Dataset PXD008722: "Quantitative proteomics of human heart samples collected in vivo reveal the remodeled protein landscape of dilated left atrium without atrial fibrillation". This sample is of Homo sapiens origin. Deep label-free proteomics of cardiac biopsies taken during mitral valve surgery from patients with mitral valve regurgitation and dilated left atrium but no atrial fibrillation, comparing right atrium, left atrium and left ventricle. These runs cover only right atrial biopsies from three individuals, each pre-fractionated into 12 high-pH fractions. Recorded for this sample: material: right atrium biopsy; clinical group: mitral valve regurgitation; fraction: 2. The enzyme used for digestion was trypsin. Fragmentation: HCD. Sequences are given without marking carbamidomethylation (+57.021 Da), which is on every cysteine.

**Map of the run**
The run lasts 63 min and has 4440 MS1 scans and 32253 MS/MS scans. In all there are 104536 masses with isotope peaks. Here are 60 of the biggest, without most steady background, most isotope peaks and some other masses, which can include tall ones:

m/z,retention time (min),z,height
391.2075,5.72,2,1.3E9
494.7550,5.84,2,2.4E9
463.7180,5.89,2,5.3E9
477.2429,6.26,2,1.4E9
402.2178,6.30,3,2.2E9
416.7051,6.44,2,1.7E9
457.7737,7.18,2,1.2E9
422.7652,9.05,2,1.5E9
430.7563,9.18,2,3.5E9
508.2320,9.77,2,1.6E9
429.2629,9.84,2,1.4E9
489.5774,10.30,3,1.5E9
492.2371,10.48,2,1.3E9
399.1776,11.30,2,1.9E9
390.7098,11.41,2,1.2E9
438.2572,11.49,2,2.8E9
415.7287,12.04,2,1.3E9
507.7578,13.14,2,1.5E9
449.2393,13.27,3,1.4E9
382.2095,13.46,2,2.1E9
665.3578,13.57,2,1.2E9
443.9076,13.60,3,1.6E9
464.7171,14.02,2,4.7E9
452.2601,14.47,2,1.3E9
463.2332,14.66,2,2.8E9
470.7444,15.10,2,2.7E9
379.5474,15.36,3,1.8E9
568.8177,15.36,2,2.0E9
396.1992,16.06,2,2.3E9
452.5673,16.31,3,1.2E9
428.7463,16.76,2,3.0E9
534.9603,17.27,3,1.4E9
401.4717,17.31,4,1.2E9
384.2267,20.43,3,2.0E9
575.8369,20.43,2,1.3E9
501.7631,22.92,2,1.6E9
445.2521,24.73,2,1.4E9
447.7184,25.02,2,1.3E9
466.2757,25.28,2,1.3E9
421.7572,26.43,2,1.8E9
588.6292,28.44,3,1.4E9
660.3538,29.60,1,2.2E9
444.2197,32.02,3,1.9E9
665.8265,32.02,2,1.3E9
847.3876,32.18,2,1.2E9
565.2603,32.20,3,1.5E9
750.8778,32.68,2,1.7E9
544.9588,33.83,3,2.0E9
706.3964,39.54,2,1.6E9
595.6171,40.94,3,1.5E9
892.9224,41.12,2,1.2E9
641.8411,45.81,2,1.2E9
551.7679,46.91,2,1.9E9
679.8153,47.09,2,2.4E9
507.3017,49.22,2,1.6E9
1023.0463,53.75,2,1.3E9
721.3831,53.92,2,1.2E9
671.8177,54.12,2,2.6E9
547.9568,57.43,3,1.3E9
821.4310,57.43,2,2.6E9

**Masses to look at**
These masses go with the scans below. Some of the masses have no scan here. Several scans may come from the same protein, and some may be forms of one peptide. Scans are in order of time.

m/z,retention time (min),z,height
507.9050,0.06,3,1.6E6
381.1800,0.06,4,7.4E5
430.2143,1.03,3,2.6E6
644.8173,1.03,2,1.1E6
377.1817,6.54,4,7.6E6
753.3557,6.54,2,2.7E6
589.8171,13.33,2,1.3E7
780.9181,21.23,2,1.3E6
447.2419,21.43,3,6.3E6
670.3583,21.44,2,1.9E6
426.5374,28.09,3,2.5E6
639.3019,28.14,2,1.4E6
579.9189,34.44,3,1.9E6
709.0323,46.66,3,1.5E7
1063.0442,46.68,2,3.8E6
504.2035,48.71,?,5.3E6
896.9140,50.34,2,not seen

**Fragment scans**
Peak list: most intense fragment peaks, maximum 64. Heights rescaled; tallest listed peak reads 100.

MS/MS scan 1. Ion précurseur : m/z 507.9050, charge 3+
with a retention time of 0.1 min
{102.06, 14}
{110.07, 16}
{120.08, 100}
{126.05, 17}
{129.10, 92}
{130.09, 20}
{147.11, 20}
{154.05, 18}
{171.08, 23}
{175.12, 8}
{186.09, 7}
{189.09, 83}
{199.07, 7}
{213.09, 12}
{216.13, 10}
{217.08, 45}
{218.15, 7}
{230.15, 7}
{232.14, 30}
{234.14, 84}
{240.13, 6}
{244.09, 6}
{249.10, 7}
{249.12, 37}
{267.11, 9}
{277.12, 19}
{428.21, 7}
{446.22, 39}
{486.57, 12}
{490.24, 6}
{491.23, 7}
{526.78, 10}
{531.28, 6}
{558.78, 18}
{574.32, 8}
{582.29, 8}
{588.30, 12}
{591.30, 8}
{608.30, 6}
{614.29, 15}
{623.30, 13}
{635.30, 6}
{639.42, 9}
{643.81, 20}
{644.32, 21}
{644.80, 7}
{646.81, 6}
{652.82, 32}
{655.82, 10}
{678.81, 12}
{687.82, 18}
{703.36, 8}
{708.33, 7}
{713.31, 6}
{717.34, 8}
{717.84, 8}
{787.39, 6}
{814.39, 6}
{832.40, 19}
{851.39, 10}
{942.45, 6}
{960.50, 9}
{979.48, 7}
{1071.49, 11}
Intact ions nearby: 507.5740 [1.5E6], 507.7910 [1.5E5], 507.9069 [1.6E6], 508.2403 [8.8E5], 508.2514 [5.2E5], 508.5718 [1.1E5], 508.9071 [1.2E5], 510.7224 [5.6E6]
Peaks accounted for: y1 +K = 147.11, y2 +A = 218.15, y5 +KDM(+15.99) = 608.30, y7 +NE = 851.39, y8 +K = 979.48, y8++ = 490.24, y9++ +H = 558.78, y10++ +E = 623.30, y11++ +E = 687.82, b2 +FE = 277.12, y1-H2O = 129.10, y1-NH3 = 130.09, y7-CH4SO = 787.39, y9-CH4SO++ = 526.78, y10-CH4SO++ = 591.30, y10-H2O++ = 614.29, y11-CH4SO++ = 655.82, y11-H2O++ = 678.81, a2 = 249.12, p-CH4SO+++ = 486.57, E immonium = 102.06, H immonium = 110.07, F immonium = 120.08
Proposed sequence: FEEHKNEKDM(+15.99)AK (99%)
Protein: NADH dehydrogenase [ubiquinone] 1 beta subcomplex subunit 9 (NDUFB9, Q9Y6M9)
Likely interfering peptide: SEENTKEEKPDSK (3+, m/z 507.57): b2 = 217.08, y2 = 234.14, y4 = 446.22, y5 = 574.32, y6 = 703.36, y7 = 832.40, y8 = 960.50

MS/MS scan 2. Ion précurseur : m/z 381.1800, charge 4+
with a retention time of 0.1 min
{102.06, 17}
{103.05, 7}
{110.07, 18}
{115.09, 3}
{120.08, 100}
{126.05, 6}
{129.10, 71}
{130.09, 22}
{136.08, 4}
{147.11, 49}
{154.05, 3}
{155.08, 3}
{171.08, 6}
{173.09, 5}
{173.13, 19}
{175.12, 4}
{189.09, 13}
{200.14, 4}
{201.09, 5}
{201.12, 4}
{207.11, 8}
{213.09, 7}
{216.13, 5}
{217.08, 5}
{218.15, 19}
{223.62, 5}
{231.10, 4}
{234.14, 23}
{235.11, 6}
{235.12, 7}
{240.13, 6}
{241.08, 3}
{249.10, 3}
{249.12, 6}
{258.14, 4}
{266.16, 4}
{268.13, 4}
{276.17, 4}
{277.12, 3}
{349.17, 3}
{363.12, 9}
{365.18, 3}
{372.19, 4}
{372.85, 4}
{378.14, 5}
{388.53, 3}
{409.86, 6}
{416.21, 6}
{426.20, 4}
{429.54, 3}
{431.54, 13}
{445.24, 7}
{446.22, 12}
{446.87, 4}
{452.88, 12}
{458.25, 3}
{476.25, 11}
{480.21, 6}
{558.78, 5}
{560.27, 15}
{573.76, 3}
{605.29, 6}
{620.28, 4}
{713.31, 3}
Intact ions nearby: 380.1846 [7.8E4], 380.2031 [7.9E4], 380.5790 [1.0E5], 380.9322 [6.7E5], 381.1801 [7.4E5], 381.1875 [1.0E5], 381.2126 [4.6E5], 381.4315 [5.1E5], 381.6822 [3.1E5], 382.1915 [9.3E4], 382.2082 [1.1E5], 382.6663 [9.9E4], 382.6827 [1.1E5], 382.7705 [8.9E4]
Same neutral mass as scan 1, in a different charge state and at about the same time. Shared peaks include that scan's b2, y1, y2 and y9++.
Peaks accounted for: y1 +K = 147.11, y2 +A = 218.15, y3 +M(+15.99) = 365.18, y4 +D = 480.21, y7++ +NEK = 426.20, y9++ +HK = 558.78, y9+++ = 372.85, b2 +FE = 277.12, y1-H2O = 129.10, y1-NH3 = 130.09, y2-H2O = 200.14, y2-NH3 = 201.12, y4-CH4SO = 416.21, a2 = 249.12, internal-KNE = 372.19, E immonium = 102.06, H immonium = 110.07, F immonium = 120.08
Proposed sequence: FEEHKNEKDM(+15.99)AK (99%)
Protein: NADH dehydrogenase [ubiquinone] 1 beta subcomplex subunit 9 (NDUFB9, Q9Y6M9)

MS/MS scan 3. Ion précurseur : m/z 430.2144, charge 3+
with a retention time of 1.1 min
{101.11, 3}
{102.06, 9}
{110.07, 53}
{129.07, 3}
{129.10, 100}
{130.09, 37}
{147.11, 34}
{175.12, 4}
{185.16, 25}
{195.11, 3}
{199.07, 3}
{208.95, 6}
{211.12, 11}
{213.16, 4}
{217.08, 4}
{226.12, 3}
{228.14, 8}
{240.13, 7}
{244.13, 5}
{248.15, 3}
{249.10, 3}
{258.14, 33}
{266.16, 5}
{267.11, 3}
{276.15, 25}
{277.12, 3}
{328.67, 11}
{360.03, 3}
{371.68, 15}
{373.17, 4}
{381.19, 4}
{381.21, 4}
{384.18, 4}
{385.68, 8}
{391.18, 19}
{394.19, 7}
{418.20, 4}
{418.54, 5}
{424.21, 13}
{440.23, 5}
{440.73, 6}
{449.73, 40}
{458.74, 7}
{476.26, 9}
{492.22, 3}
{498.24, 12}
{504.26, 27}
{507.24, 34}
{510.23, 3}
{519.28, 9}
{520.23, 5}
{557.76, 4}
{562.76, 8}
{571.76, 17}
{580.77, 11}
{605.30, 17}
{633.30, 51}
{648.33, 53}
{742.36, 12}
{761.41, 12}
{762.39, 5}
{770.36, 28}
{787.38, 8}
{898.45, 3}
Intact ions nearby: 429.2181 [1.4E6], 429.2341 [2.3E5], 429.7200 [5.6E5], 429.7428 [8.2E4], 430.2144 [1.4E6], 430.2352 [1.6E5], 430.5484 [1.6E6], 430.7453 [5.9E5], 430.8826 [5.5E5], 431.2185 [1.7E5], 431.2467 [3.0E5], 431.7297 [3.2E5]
Peaks accounted for: y1 +K = 147.11, y2 +E = 276.15, y3 +N(+0.98) = 391.18, y4 +K = 519.28, y5++ +H = 328.67, b2 +AR = 228.14, b4 +FE = 504.26, b5 +E = 633.30, b6 +H = 770.36, b6++ = 385.68, b7 +K = 898.45, b7++ = 449.73, b8++ +N(+0.98) = 507.24, b9++ +E = 571.76, y1-H2O = 129.10, y1-NH3 = 130.09, y2-H2O = 258.14, y3-H2O = 373.17, y6-H2O++ = 384.18, b2-NH3 = 211.12, b7-H2O++ = 440.73, b8-H2O++ = 498.24, b9-H2O++ = 562.76, a4 = 476.26, a5 = 605.30, a6 = 742.36, p-H2O+++ = 424.21, internal-KN(+0.98) = 244.13, internal-EH-H2O = 249.10, internal-HK = 266.16, internal-EH = 267.11, internal-FE = 277.12, internal-HKN(+0.98) = 381.19, internal-EHKN(+0.98) = 510.23, K immonium = 101.11, E immonium = 102.06, H immonium = 110.07
Proposed sequence: ARFEEHKN(+0.98)EK (99%)
Protein: NADH dehydrogenase [ubiquinone] 1 beta subcomplex subunit 9 (NDUFB9, Q9Y6M9)

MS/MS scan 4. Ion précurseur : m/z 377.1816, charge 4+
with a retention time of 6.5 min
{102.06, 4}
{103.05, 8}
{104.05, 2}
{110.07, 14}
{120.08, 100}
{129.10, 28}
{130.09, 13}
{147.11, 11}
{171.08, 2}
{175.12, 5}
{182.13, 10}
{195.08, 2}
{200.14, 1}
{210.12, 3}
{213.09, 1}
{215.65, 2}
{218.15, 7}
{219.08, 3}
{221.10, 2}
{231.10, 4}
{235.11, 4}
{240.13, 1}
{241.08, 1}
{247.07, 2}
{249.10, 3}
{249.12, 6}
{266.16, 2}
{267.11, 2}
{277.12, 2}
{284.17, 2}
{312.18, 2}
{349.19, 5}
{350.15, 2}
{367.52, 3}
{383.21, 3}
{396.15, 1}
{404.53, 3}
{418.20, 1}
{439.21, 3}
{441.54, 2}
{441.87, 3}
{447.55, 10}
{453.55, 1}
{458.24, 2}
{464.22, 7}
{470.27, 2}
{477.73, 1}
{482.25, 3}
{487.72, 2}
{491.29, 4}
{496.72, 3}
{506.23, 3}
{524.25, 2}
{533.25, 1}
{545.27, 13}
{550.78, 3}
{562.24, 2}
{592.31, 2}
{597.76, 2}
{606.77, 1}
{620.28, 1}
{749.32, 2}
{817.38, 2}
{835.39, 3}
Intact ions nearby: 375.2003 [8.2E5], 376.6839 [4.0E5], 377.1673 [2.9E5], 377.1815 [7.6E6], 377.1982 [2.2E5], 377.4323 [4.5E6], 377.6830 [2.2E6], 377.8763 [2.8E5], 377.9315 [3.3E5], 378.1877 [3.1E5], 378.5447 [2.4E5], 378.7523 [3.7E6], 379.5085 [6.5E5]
Relative to scan 2, this peptide measures about 15.99 Da lighter. Recurring here: that scan's b2, y1 and y2. Shifted by that mass, divided by the ion's charge: scan 2's y3 to 349.19, y4 to 464.22, y7++ to 418.20, y9++ to 550.78, y9+++ to 367.52.
Peaks accounted for: y1 +K = 147.11, y2 +A = 218.15, y3 +M = 349.19, y4 +D = 464.22, y5 +K = 592.31, y7 +NE = 835.39, y7++ = 418.20, y8++ +K = 482.25, y9++ +H = 550.78, y9+++ = 367.52, y11+++ +EE = 453.55, b2 +FE = 277.12, y1-H2O = 129.10, y1-NH3 = 130.09, y2-H2O = 200.14, y7-H2O = 817.38, a2 = 249.12, internal-DM-CO = 219.08, internal-DM = 247.07, internal-EH-H2O = 249.10, internal-HK = 266.16, internal-EH = 267.11, internal-EEH = 396.15, internal-EEHK = 524.25, E immonium = 102.06, M immonium = 104.05, H immonium = 110.07, F immonium = 120.08
Proposed sequence: FEEHKNEKDMAK (99%)
Protein: NADH dehydrogenase [ubiquinone] 1 beta subcomplex subunit 9 (NDUFB9, Q9Y6M9)

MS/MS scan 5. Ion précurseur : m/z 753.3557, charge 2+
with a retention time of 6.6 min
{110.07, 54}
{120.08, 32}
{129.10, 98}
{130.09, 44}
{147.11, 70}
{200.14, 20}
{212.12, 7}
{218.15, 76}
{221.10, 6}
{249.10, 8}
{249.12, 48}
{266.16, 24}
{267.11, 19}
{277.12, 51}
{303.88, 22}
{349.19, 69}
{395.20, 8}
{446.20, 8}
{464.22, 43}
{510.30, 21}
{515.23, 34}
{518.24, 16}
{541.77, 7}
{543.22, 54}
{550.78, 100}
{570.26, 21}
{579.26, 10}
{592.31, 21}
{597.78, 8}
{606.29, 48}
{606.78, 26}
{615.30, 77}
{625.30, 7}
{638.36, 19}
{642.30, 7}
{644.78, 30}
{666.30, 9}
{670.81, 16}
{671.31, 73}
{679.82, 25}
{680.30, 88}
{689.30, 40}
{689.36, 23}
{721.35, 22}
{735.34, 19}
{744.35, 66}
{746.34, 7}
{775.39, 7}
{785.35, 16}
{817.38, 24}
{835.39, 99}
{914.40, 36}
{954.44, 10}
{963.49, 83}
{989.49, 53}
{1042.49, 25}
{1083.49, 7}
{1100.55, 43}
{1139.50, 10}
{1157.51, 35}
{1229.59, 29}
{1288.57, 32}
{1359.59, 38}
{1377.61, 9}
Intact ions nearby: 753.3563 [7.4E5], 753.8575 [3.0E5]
The same neutral mass as scan 4, in a different charge state and at about the same time. The peaks in common include scan 4's b2, y1, y2, y3, y4, y5, y7 and y9++.
Peaks accounted for: y1 +K = 147.11, y2 +A = 218.15, y3 +M = 349.19, y4 +D = 464.22, y5 +K = 592.31, y6 +E = 721.35, y7 +N = 835.39, y8 +K = 963.49, y9 +H = 1100.55, y9++ = 550.78, y10 +E = 1229.59, y10++ = 615.30, y11++ +E = 679.82, b2 +FE = 277.12, b4 +EH = 543.22, b5 +K = 671.31, b6 +N = 785.35, b7 +E = 914.40, b8 +K = 1042.49, b9 +D = 1157.51, b9++ = 579.26, b10 +M = 1288.57, b10++ = 644.78, b11 +A = 1359.59, b11++ = 680.30, y1-H2O = 129.10, y1-NH3 = 130.09, y2-H2O = 200.14, y4-H2O = 446.20, y7-H2O = 817.38, y9-H2O++ = 541.77, y10-H2O++ = 606.29, y10-NH3++ = 606.78, y11-H2O++ = 670.81, b9-H2O++ = 570.26, a2 = 249.12, a4 = 515.23, p-H2O++ = 744.35, internal-EH-H2O = 249.10, internal-HK = 266.16, internal-EH = 267.11, internal-EHK = 395.20, H immonium = 110.07, F immonium = 120.08
Proposed sequence: FEEHKNEKDMAK (99%)
Protein: NADH dehydrogenase [ubiquinone] 1 beta subcomplex subunit 9 (NDUFB9, Q9Y6M9)

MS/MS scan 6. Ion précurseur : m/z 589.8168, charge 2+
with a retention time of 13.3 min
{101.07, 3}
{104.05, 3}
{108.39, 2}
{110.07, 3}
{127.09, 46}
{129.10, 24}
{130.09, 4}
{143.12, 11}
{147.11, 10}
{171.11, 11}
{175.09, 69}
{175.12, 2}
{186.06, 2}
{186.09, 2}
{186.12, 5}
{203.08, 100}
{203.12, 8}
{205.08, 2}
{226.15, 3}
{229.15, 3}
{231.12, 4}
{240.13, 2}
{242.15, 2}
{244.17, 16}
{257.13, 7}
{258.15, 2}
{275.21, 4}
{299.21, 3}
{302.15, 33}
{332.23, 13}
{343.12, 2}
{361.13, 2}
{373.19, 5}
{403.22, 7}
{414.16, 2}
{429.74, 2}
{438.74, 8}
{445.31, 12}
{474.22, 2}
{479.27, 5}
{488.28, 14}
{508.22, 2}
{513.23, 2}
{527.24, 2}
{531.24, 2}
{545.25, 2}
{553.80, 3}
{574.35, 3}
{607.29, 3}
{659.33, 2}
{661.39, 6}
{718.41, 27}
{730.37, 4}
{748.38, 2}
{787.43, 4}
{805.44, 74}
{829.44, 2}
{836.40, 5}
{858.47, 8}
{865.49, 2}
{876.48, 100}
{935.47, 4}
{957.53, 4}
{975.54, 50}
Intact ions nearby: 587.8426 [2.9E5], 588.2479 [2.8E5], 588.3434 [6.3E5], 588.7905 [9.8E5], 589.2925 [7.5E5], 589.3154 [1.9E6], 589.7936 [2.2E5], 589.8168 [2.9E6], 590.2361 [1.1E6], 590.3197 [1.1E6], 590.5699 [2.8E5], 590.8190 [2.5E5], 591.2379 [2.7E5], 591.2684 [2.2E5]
Peaks accounted for: y1 +K = 147.11, y2 +K = 275.21, y3 +G = 332.23, y4 +L = 445.31, y5 +E = 574.35, y6 +S = 661.39, y7 +G = 718.41, y8 +S = 805.44, y8++ = 403.22, y9 +A = 876.48, y9++ = 438.74, y10 +V = 975.54, y10++ = 488.28, y11++ +M = 553.80, b2 +AM = 203.08, b3 +V = 302.15, b4 +A = 373.19, y1-H2O = 129.10, y1-NH3 = 130.09, y8-H2O = 787.43, y9-H2O = 858.47, y9-H2O++ = 429.74, y10-H2O = 957.53, y10-H2O++ = 479.27, a2 = 175.09, internal-VA-CO = 143.12, internal-VA = 171.11, internal-GK = 186.12, internal-MV-CO = 203.12, internal-MV = 231.12, internal-VAS-H2O = 240.13, internal-VAS = 258.15, internal-LGK = 299.21, internal-SGSE = 361.13, M immonium = 104.05
Proposed sequence: AMVASGSELGKK picked at isotope +1 (90%)
Protein: Adenylate kinase 2, mitochondrial (AK2, P54819)

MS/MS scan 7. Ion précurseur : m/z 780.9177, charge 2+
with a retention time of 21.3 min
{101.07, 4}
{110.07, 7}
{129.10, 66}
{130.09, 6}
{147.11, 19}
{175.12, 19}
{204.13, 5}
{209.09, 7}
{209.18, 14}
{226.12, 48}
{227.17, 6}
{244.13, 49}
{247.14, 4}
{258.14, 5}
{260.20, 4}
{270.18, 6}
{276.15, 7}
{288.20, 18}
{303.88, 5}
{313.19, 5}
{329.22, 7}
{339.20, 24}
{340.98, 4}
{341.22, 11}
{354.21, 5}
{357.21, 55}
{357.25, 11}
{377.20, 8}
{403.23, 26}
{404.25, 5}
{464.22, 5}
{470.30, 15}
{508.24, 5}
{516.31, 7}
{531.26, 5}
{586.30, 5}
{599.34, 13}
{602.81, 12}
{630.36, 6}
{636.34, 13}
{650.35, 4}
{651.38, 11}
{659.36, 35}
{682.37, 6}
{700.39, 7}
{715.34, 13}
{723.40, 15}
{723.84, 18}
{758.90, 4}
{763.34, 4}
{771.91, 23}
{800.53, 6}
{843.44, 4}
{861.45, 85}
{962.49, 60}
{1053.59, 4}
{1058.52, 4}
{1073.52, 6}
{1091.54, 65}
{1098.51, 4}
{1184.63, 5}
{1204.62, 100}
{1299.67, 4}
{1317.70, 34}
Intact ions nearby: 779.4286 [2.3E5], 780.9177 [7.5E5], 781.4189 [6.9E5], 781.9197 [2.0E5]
Peaks accounted for: y1 +K = 147.11, y2 +E = 276.15, y3 +T = 377.20, y4 +M = 508.24, y5 +K = 636.34, y7 +PQ = 861.45, y8 +T = 962.49, y9 +E = 1091.54, y10 +L = 1204.62, y10++ = 602.81, y11 +I = 1317.70, y11++ = 659.36, y12++ +K = 723.40, b2 +DK = 244.13, b3 +I = 357.21, b4 +L = 470.30, b5 +E = 599.34, b6 +T = 700.39, b9 +PQK = 1053.59, b10 +M = 1184.63, y1-H2O = 129.10, y1-NH3 = 130.09, y2-H2O = 258.14, y7-H2O = 843.44, y9-H2O = 1073.52, y11-H2O++ = 650.35, b2-H2O = 226.12, b3-H2O = 339.20, b6-H2O = 682.37, a3 = 329.22, p-H2O++ = 771.91, internal-IL = 227.17, internal-PQK = 354.21, internal-PQKMT = 586.30, internal-PQKMTE = 715.34, Q immonium = 101.07
Proposed sequence: DKILETPQKMTEK (99%)
Protein: Isoform 4 of Microtubule-associated protein 4 (MAP4, P27816-4) (or a close relative)

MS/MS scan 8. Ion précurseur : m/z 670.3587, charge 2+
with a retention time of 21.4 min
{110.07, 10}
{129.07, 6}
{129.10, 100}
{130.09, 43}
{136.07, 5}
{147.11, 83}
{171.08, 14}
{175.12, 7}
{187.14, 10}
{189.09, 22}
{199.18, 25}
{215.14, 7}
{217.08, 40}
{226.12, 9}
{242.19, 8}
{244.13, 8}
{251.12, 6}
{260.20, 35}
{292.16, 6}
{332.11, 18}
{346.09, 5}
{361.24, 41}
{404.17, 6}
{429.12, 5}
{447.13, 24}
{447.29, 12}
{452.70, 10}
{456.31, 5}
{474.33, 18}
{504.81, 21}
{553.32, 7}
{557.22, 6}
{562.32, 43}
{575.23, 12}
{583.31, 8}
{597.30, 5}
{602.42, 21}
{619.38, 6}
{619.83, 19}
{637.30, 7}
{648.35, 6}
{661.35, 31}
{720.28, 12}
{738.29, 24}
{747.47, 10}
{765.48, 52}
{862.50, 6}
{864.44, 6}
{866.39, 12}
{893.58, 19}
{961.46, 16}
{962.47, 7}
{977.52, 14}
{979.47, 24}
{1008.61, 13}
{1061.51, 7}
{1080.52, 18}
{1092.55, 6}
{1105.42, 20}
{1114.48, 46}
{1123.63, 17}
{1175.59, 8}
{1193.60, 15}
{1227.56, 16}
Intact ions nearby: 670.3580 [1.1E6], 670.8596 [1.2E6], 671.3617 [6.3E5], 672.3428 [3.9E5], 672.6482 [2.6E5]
Peaks accounted for: y1 +K = 147.11, y2 +L = 260.20, y3 +T = 361.24, y4 +I = 474.33, y5 +K = 602.42, y6 +Y = 765.48, y7 +K = 893.58, y7++ = 447.29, y8 +D = 1008.61, y8++ = 504.81, y9 +D = 1123.63, y9++ = 562.32, y10++ +D = 619.83, b2 +TD = 217.08, b3 +D = 332.11, b4 +D = 447.13, b5 +K = 575.23, b6 +Y = 738.29, b7 +K = 866.39, b8 +I = 979.47, b9 +T = 1080.52, b10 +L = 1193.60, b10++ = 597.30, y1-H2O = 129.10, y1-NH3 = 130.09, y2-H2O = 242.19, y4-H2O = 456.31, y6-H2O = 747.47, y9-H2O++ = 553.32, b4-H2O = 429.12, b5-H2O = 557.22, b6-H2O = 720.28, b8-H2O = 961.46, b10-H2O = 1175.59, a2 = 189.09, p-H2O++ = 661.35, internal-IT-CO = 187.14, internal-IT = 215.14, internal-DK = 244.13, internal-KY = 292.16, internal-DDD = 346.09, Y immonium = 136.07
Proposed sequence: TDDDKYKITLK (99%)
Protein: Neurolysin, mitochondrial (NLN, Q9BYT8)

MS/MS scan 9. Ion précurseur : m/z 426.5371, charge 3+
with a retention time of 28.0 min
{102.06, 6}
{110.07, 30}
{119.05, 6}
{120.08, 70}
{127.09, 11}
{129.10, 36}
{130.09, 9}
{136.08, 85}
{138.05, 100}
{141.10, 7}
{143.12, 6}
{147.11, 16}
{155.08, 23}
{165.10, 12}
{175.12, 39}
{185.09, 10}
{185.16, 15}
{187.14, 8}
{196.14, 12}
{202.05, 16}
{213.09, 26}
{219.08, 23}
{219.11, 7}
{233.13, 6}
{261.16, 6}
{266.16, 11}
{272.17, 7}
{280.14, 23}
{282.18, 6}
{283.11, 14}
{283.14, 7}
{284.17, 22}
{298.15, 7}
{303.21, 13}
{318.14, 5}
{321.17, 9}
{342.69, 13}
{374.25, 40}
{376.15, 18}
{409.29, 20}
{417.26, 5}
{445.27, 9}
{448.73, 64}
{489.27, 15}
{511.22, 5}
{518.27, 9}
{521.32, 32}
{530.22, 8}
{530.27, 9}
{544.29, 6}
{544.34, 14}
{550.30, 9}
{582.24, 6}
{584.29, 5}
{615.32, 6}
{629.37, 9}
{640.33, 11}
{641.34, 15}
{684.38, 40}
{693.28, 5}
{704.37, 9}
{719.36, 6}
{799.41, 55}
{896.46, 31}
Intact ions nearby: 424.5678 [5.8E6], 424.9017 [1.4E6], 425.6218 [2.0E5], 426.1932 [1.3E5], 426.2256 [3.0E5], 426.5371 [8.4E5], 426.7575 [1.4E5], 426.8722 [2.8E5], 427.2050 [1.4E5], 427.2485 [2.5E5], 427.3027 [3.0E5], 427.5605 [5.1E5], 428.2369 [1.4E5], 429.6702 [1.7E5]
Peaks accounted for: y1 +R = 175.12, y2 +K = 303.21, y3 +A = 374.25, y4 +F = 521.32, y4++ = 261.16, y5 +Y = 684.38, y5++ = 342.69, y6 +D = 799.41, y7 +P = 896.46, y7++ = 448.73, y8++ +Y = 530.27, b2 +AM(+15.99) = 219.08, b2-CH4SO = 155.08, b3-CH4SO = 318.14, b5-CH4SO = 530.22, b6-CH4SO = 693.28, internal-PD-CO = 185.09, internal-PD = 213.09, internal-FA = 219.11, internal-YPD = 376.15, F immonium = 120.08, Y immonium = 136.08
Proposed sequence: AM(+15.99)YPDYFAKR (99%)
Protein: NADH dehydrogenase [ubiquinone] 1 beta subcomplex subunit 9 (NDUFB9, Q9Y6M9)

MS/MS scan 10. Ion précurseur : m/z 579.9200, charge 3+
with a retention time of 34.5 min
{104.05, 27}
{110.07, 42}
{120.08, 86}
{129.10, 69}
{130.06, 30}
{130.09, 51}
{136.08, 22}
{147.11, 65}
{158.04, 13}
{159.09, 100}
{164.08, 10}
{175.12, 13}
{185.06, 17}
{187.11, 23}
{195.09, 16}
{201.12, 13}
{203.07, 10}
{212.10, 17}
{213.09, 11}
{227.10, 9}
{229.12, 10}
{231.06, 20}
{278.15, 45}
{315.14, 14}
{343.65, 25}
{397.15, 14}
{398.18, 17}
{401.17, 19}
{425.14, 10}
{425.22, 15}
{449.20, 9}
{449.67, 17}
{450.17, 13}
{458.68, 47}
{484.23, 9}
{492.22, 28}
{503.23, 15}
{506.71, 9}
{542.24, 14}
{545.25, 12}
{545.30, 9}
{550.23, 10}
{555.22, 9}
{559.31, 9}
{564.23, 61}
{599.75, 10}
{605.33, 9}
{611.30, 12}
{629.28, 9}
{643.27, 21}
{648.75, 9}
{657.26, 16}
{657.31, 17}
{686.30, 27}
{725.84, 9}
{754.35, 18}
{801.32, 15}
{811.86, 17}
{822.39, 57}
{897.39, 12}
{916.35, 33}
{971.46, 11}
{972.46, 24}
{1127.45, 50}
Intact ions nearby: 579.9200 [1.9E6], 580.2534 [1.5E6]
Peaks accounted for: y1 +K = 147.11, y2 +M = 278.15, y3 +F = 425.22, y4 +W = 611.30, y6 +PN = 822.39, y10++ = 657.31, y11++ +H = 725.84, y11+++ = 484.23, y12++ +G = 754.35, y12+++ = 503.23, y13++ +D = 811.86, b2 +N(+0.98)D = 231.06, b4 +GH = 425.14, b7 +YRG = 801.32, b7++ = 401.17, b8 +D = 916.35, b8++ = 458.68, b10 +PN = 1127.45, b10++ = 564.23, b11++ +W = 657.26, y1-H2O = 129.10, y1-NH3 = 130.09, b8-H2O++ = 449.67, b8-NH3++ = 450.17, b10-H2O++ = 555.22, b11-NH3++ = 648.75, a2 = 203.07, a4 = 397.15, internal-GH = 195.09, internal-PN = 212.10, internal-DP = 213.09, internal-PNW = 398.18, internal-YRGD = 492.22, internal-PNWF = 545.25, M immonium = 104.05, H immonium = 110.07, F immonium = 120.08, Y immonium = 136.08, W immonium = 159.09
Proposed sequence: N(+0.98)DGHYRGDPNWFMK (99%)
Protein: Transgelin (TAGLN, Q01995)

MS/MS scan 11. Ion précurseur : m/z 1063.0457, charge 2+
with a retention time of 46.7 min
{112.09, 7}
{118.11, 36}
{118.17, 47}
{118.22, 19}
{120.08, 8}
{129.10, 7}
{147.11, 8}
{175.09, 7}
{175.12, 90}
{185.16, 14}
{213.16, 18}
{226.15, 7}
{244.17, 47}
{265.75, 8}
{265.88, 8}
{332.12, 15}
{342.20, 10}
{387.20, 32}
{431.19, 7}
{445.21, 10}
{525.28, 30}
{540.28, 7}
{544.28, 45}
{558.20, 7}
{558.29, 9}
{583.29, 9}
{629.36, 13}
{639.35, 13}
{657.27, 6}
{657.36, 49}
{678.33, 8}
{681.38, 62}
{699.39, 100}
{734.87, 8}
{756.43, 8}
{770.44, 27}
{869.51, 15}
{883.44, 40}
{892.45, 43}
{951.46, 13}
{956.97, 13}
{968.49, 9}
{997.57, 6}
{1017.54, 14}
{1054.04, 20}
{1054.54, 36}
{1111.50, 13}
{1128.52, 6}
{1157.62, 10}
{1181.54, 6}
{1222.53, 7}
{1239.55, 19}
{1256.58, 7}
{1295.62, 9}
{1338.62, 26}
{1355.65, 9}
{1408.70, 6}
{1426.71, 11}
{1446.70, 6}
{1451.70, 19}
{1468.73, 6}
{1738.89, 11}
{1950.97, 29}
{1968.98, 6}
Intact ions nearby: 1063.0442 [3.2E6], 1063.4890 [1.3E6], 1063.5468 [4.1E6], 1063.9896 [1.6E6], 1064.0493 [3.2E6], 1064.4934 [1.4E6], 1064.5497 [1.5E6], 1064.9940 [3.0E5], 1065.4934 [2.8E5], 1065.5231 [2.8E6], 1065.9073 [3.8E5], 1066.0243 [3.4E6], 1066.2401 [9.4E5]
Peaks accounted for: y1 +R = 175.12, y3 +PD = 387.20, y6 +VGR = 699.39, y9 +GPD = 968.49, y10 +C = 1128.52, y11 +Q = 1256.58, y12 +V = 1355.65, y12++ = 678.33, y13 +I = 1468.73, y13++ = 734.87, y15++ +W(+15.99)I = 892.45, y16++ +E = 956.97, b2 +LV = 213.16, b3 +E = 342.20, b4 +W(+15.99) = 544.28, b5 +I = 657.36, b6 +I = 770.44, b7 +V = 869.51, b8 +Q = 997.57, b12 = 1426.71, b15 +VGR = 1738.89, b17 +PD = 1950.97, y5-NH3 = 583.29, y6-H2O = 681.38, y9-NH3 = 951.46, y10-NH3 = 1111.50, y11-NH3 = 1239.55, y12-NH3 = 1338.62, y13-NH3 = 1451.70, y15-H2O++ = 883.44, b5-H2O = 639.35, b12-H2O = 1408.70, a2 = 185.16, a5 = 629.36, p-H2O++ = 1054.04, p-NH3++ = 1054.54, internal-EW(+15.99) = 332.12, internal-VEW(+15.99) = 431.19, internal-EW(+15.99)I = 445.21, internal-PDVGR = 525.28, internal-EW(+15.99)II = 558.29, R-NH3 immonium = 112.09
Proposed sequence: LVEW(+15.99)IIVQCGPDVGRPDR (90%)
Protein: Transgelin (TAGLN, Q01995)

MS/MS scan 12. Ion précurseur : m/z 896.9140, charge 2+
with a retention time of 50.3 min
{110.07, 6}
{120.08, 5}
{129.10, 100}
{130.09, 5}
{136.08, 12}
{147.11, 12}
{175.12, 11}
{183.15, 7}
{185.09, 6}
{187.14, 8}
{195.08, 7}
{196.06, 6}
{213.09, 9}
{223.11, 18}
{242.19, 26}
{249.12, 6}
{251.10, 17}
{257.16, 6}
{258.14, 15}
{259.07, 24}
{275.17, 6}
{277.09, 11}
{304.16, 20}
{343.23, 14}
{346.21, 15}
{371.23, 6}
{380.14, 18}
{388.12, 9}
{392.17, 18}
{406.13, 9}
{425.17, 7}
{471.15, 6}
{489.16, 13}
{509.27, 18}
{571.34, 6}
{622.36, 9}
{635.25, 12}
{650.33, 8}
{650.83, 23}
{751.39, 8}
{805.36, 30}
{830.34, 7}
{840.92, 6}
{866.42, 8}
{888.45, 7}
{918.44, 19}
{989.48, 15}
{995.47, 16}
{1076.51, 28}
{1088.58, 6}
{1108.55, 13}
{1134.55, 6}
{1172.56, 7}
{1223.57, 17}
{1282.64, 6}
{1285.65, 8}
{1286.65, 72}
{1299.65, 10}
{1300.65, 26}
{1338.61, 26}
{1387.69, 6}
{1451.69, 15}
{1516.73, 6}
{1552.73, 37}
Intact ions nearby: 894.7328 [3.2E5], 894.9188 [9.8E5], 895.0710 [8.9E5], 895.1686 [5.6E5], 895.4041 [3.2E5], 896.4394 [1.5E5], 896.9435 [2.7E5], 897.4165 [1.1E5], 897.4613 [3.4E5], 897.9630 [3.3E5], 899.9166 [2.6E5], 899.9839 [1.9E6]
Peaks accounted for: y1 +R = 175.12, y3 +GC = 392.17, y5 +QD = 635.25, y7 +GI = 805.36, y8 +L = 918.44, y9 +A = 989.48, y10 +S = 1076.51, y13 +TPL = 1387.69, y14 +E = 1516.73, b2 +EM(+15.99) = 277.09, b3 +E = 406.13, y11-NH3 = 1172.56, b2-CH4SO = 213.09, b2-H2O = 259.07, b3-H2O = 388.12, b4-H2O = 489.16
Proposed sequence: EM(+15.99)ETPLSALGIQDGCR (99%)
Protein: BAG family molecular chaperone regulator 1 (BAG1, Q99933)

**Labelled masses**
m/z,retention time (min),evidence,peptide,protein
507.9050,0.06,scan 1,FEEHKNEKDM(+15.99)AK,NDUFB9
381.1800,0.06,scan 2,FEEHKNEKDM(+15.99)AK,NDUFB9
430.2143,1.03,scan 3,ARFEEHKN(+0.98)EK,NDUFB9
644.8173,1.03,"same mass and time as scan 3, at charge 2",ARFEEHKN(+0.98)EK,NDUFB9
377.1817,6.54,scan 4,FEEHKNEKDMAK,NDUFB9
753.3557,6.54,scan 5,FEEHKNEKDMAK,NDUFB9
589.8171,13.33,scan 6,AMVASGSELGKK picked at isotope +1,AK2
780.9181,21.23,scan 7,DKILETPQKMTEK,MAP4 (or a close relative)
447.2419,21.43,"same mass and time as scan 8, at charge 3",TDDDKYKITLK,NLN
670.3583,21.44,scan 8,TDDDKYKITLK,NLN
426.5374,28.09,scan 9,AM(+15.99)YPDYFAKR,NDUFB9
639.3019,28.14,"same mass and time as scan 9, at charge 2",AM(+15.99)YPDYFAKR,NDUFB9
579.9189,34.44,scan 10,N(+0.98)DGHYRGDPNWFMK,TAGLN
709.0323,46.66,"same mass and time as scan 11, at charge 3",LVEW(+15.99)IIVQCGPDVGRPDR,TAGLN
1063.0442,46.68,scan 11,LVEW(+15.99)IIVQCGPDVGRPDR,TAGLN
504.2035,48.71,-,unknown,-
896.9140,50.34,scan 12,EM(+15.99)ETPLSALGIQDGCR,BAG1

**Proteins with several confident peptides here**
- Scans 1, 2, 3, 4, 5 and 9: 3 peptides of NADH dehydrogenase [ubiquinone] 1 beta subcomplex subunit 9 (NDUFB9, Q9Y6M9). These scans cover residues 46-59 and 113-122 of its 179 residues.
- Scans 10 and 11: 2 peptides of Transgelin (TAGLN, Q01995). These scans cover residues 30-47 and 141-154 of its 201 residues.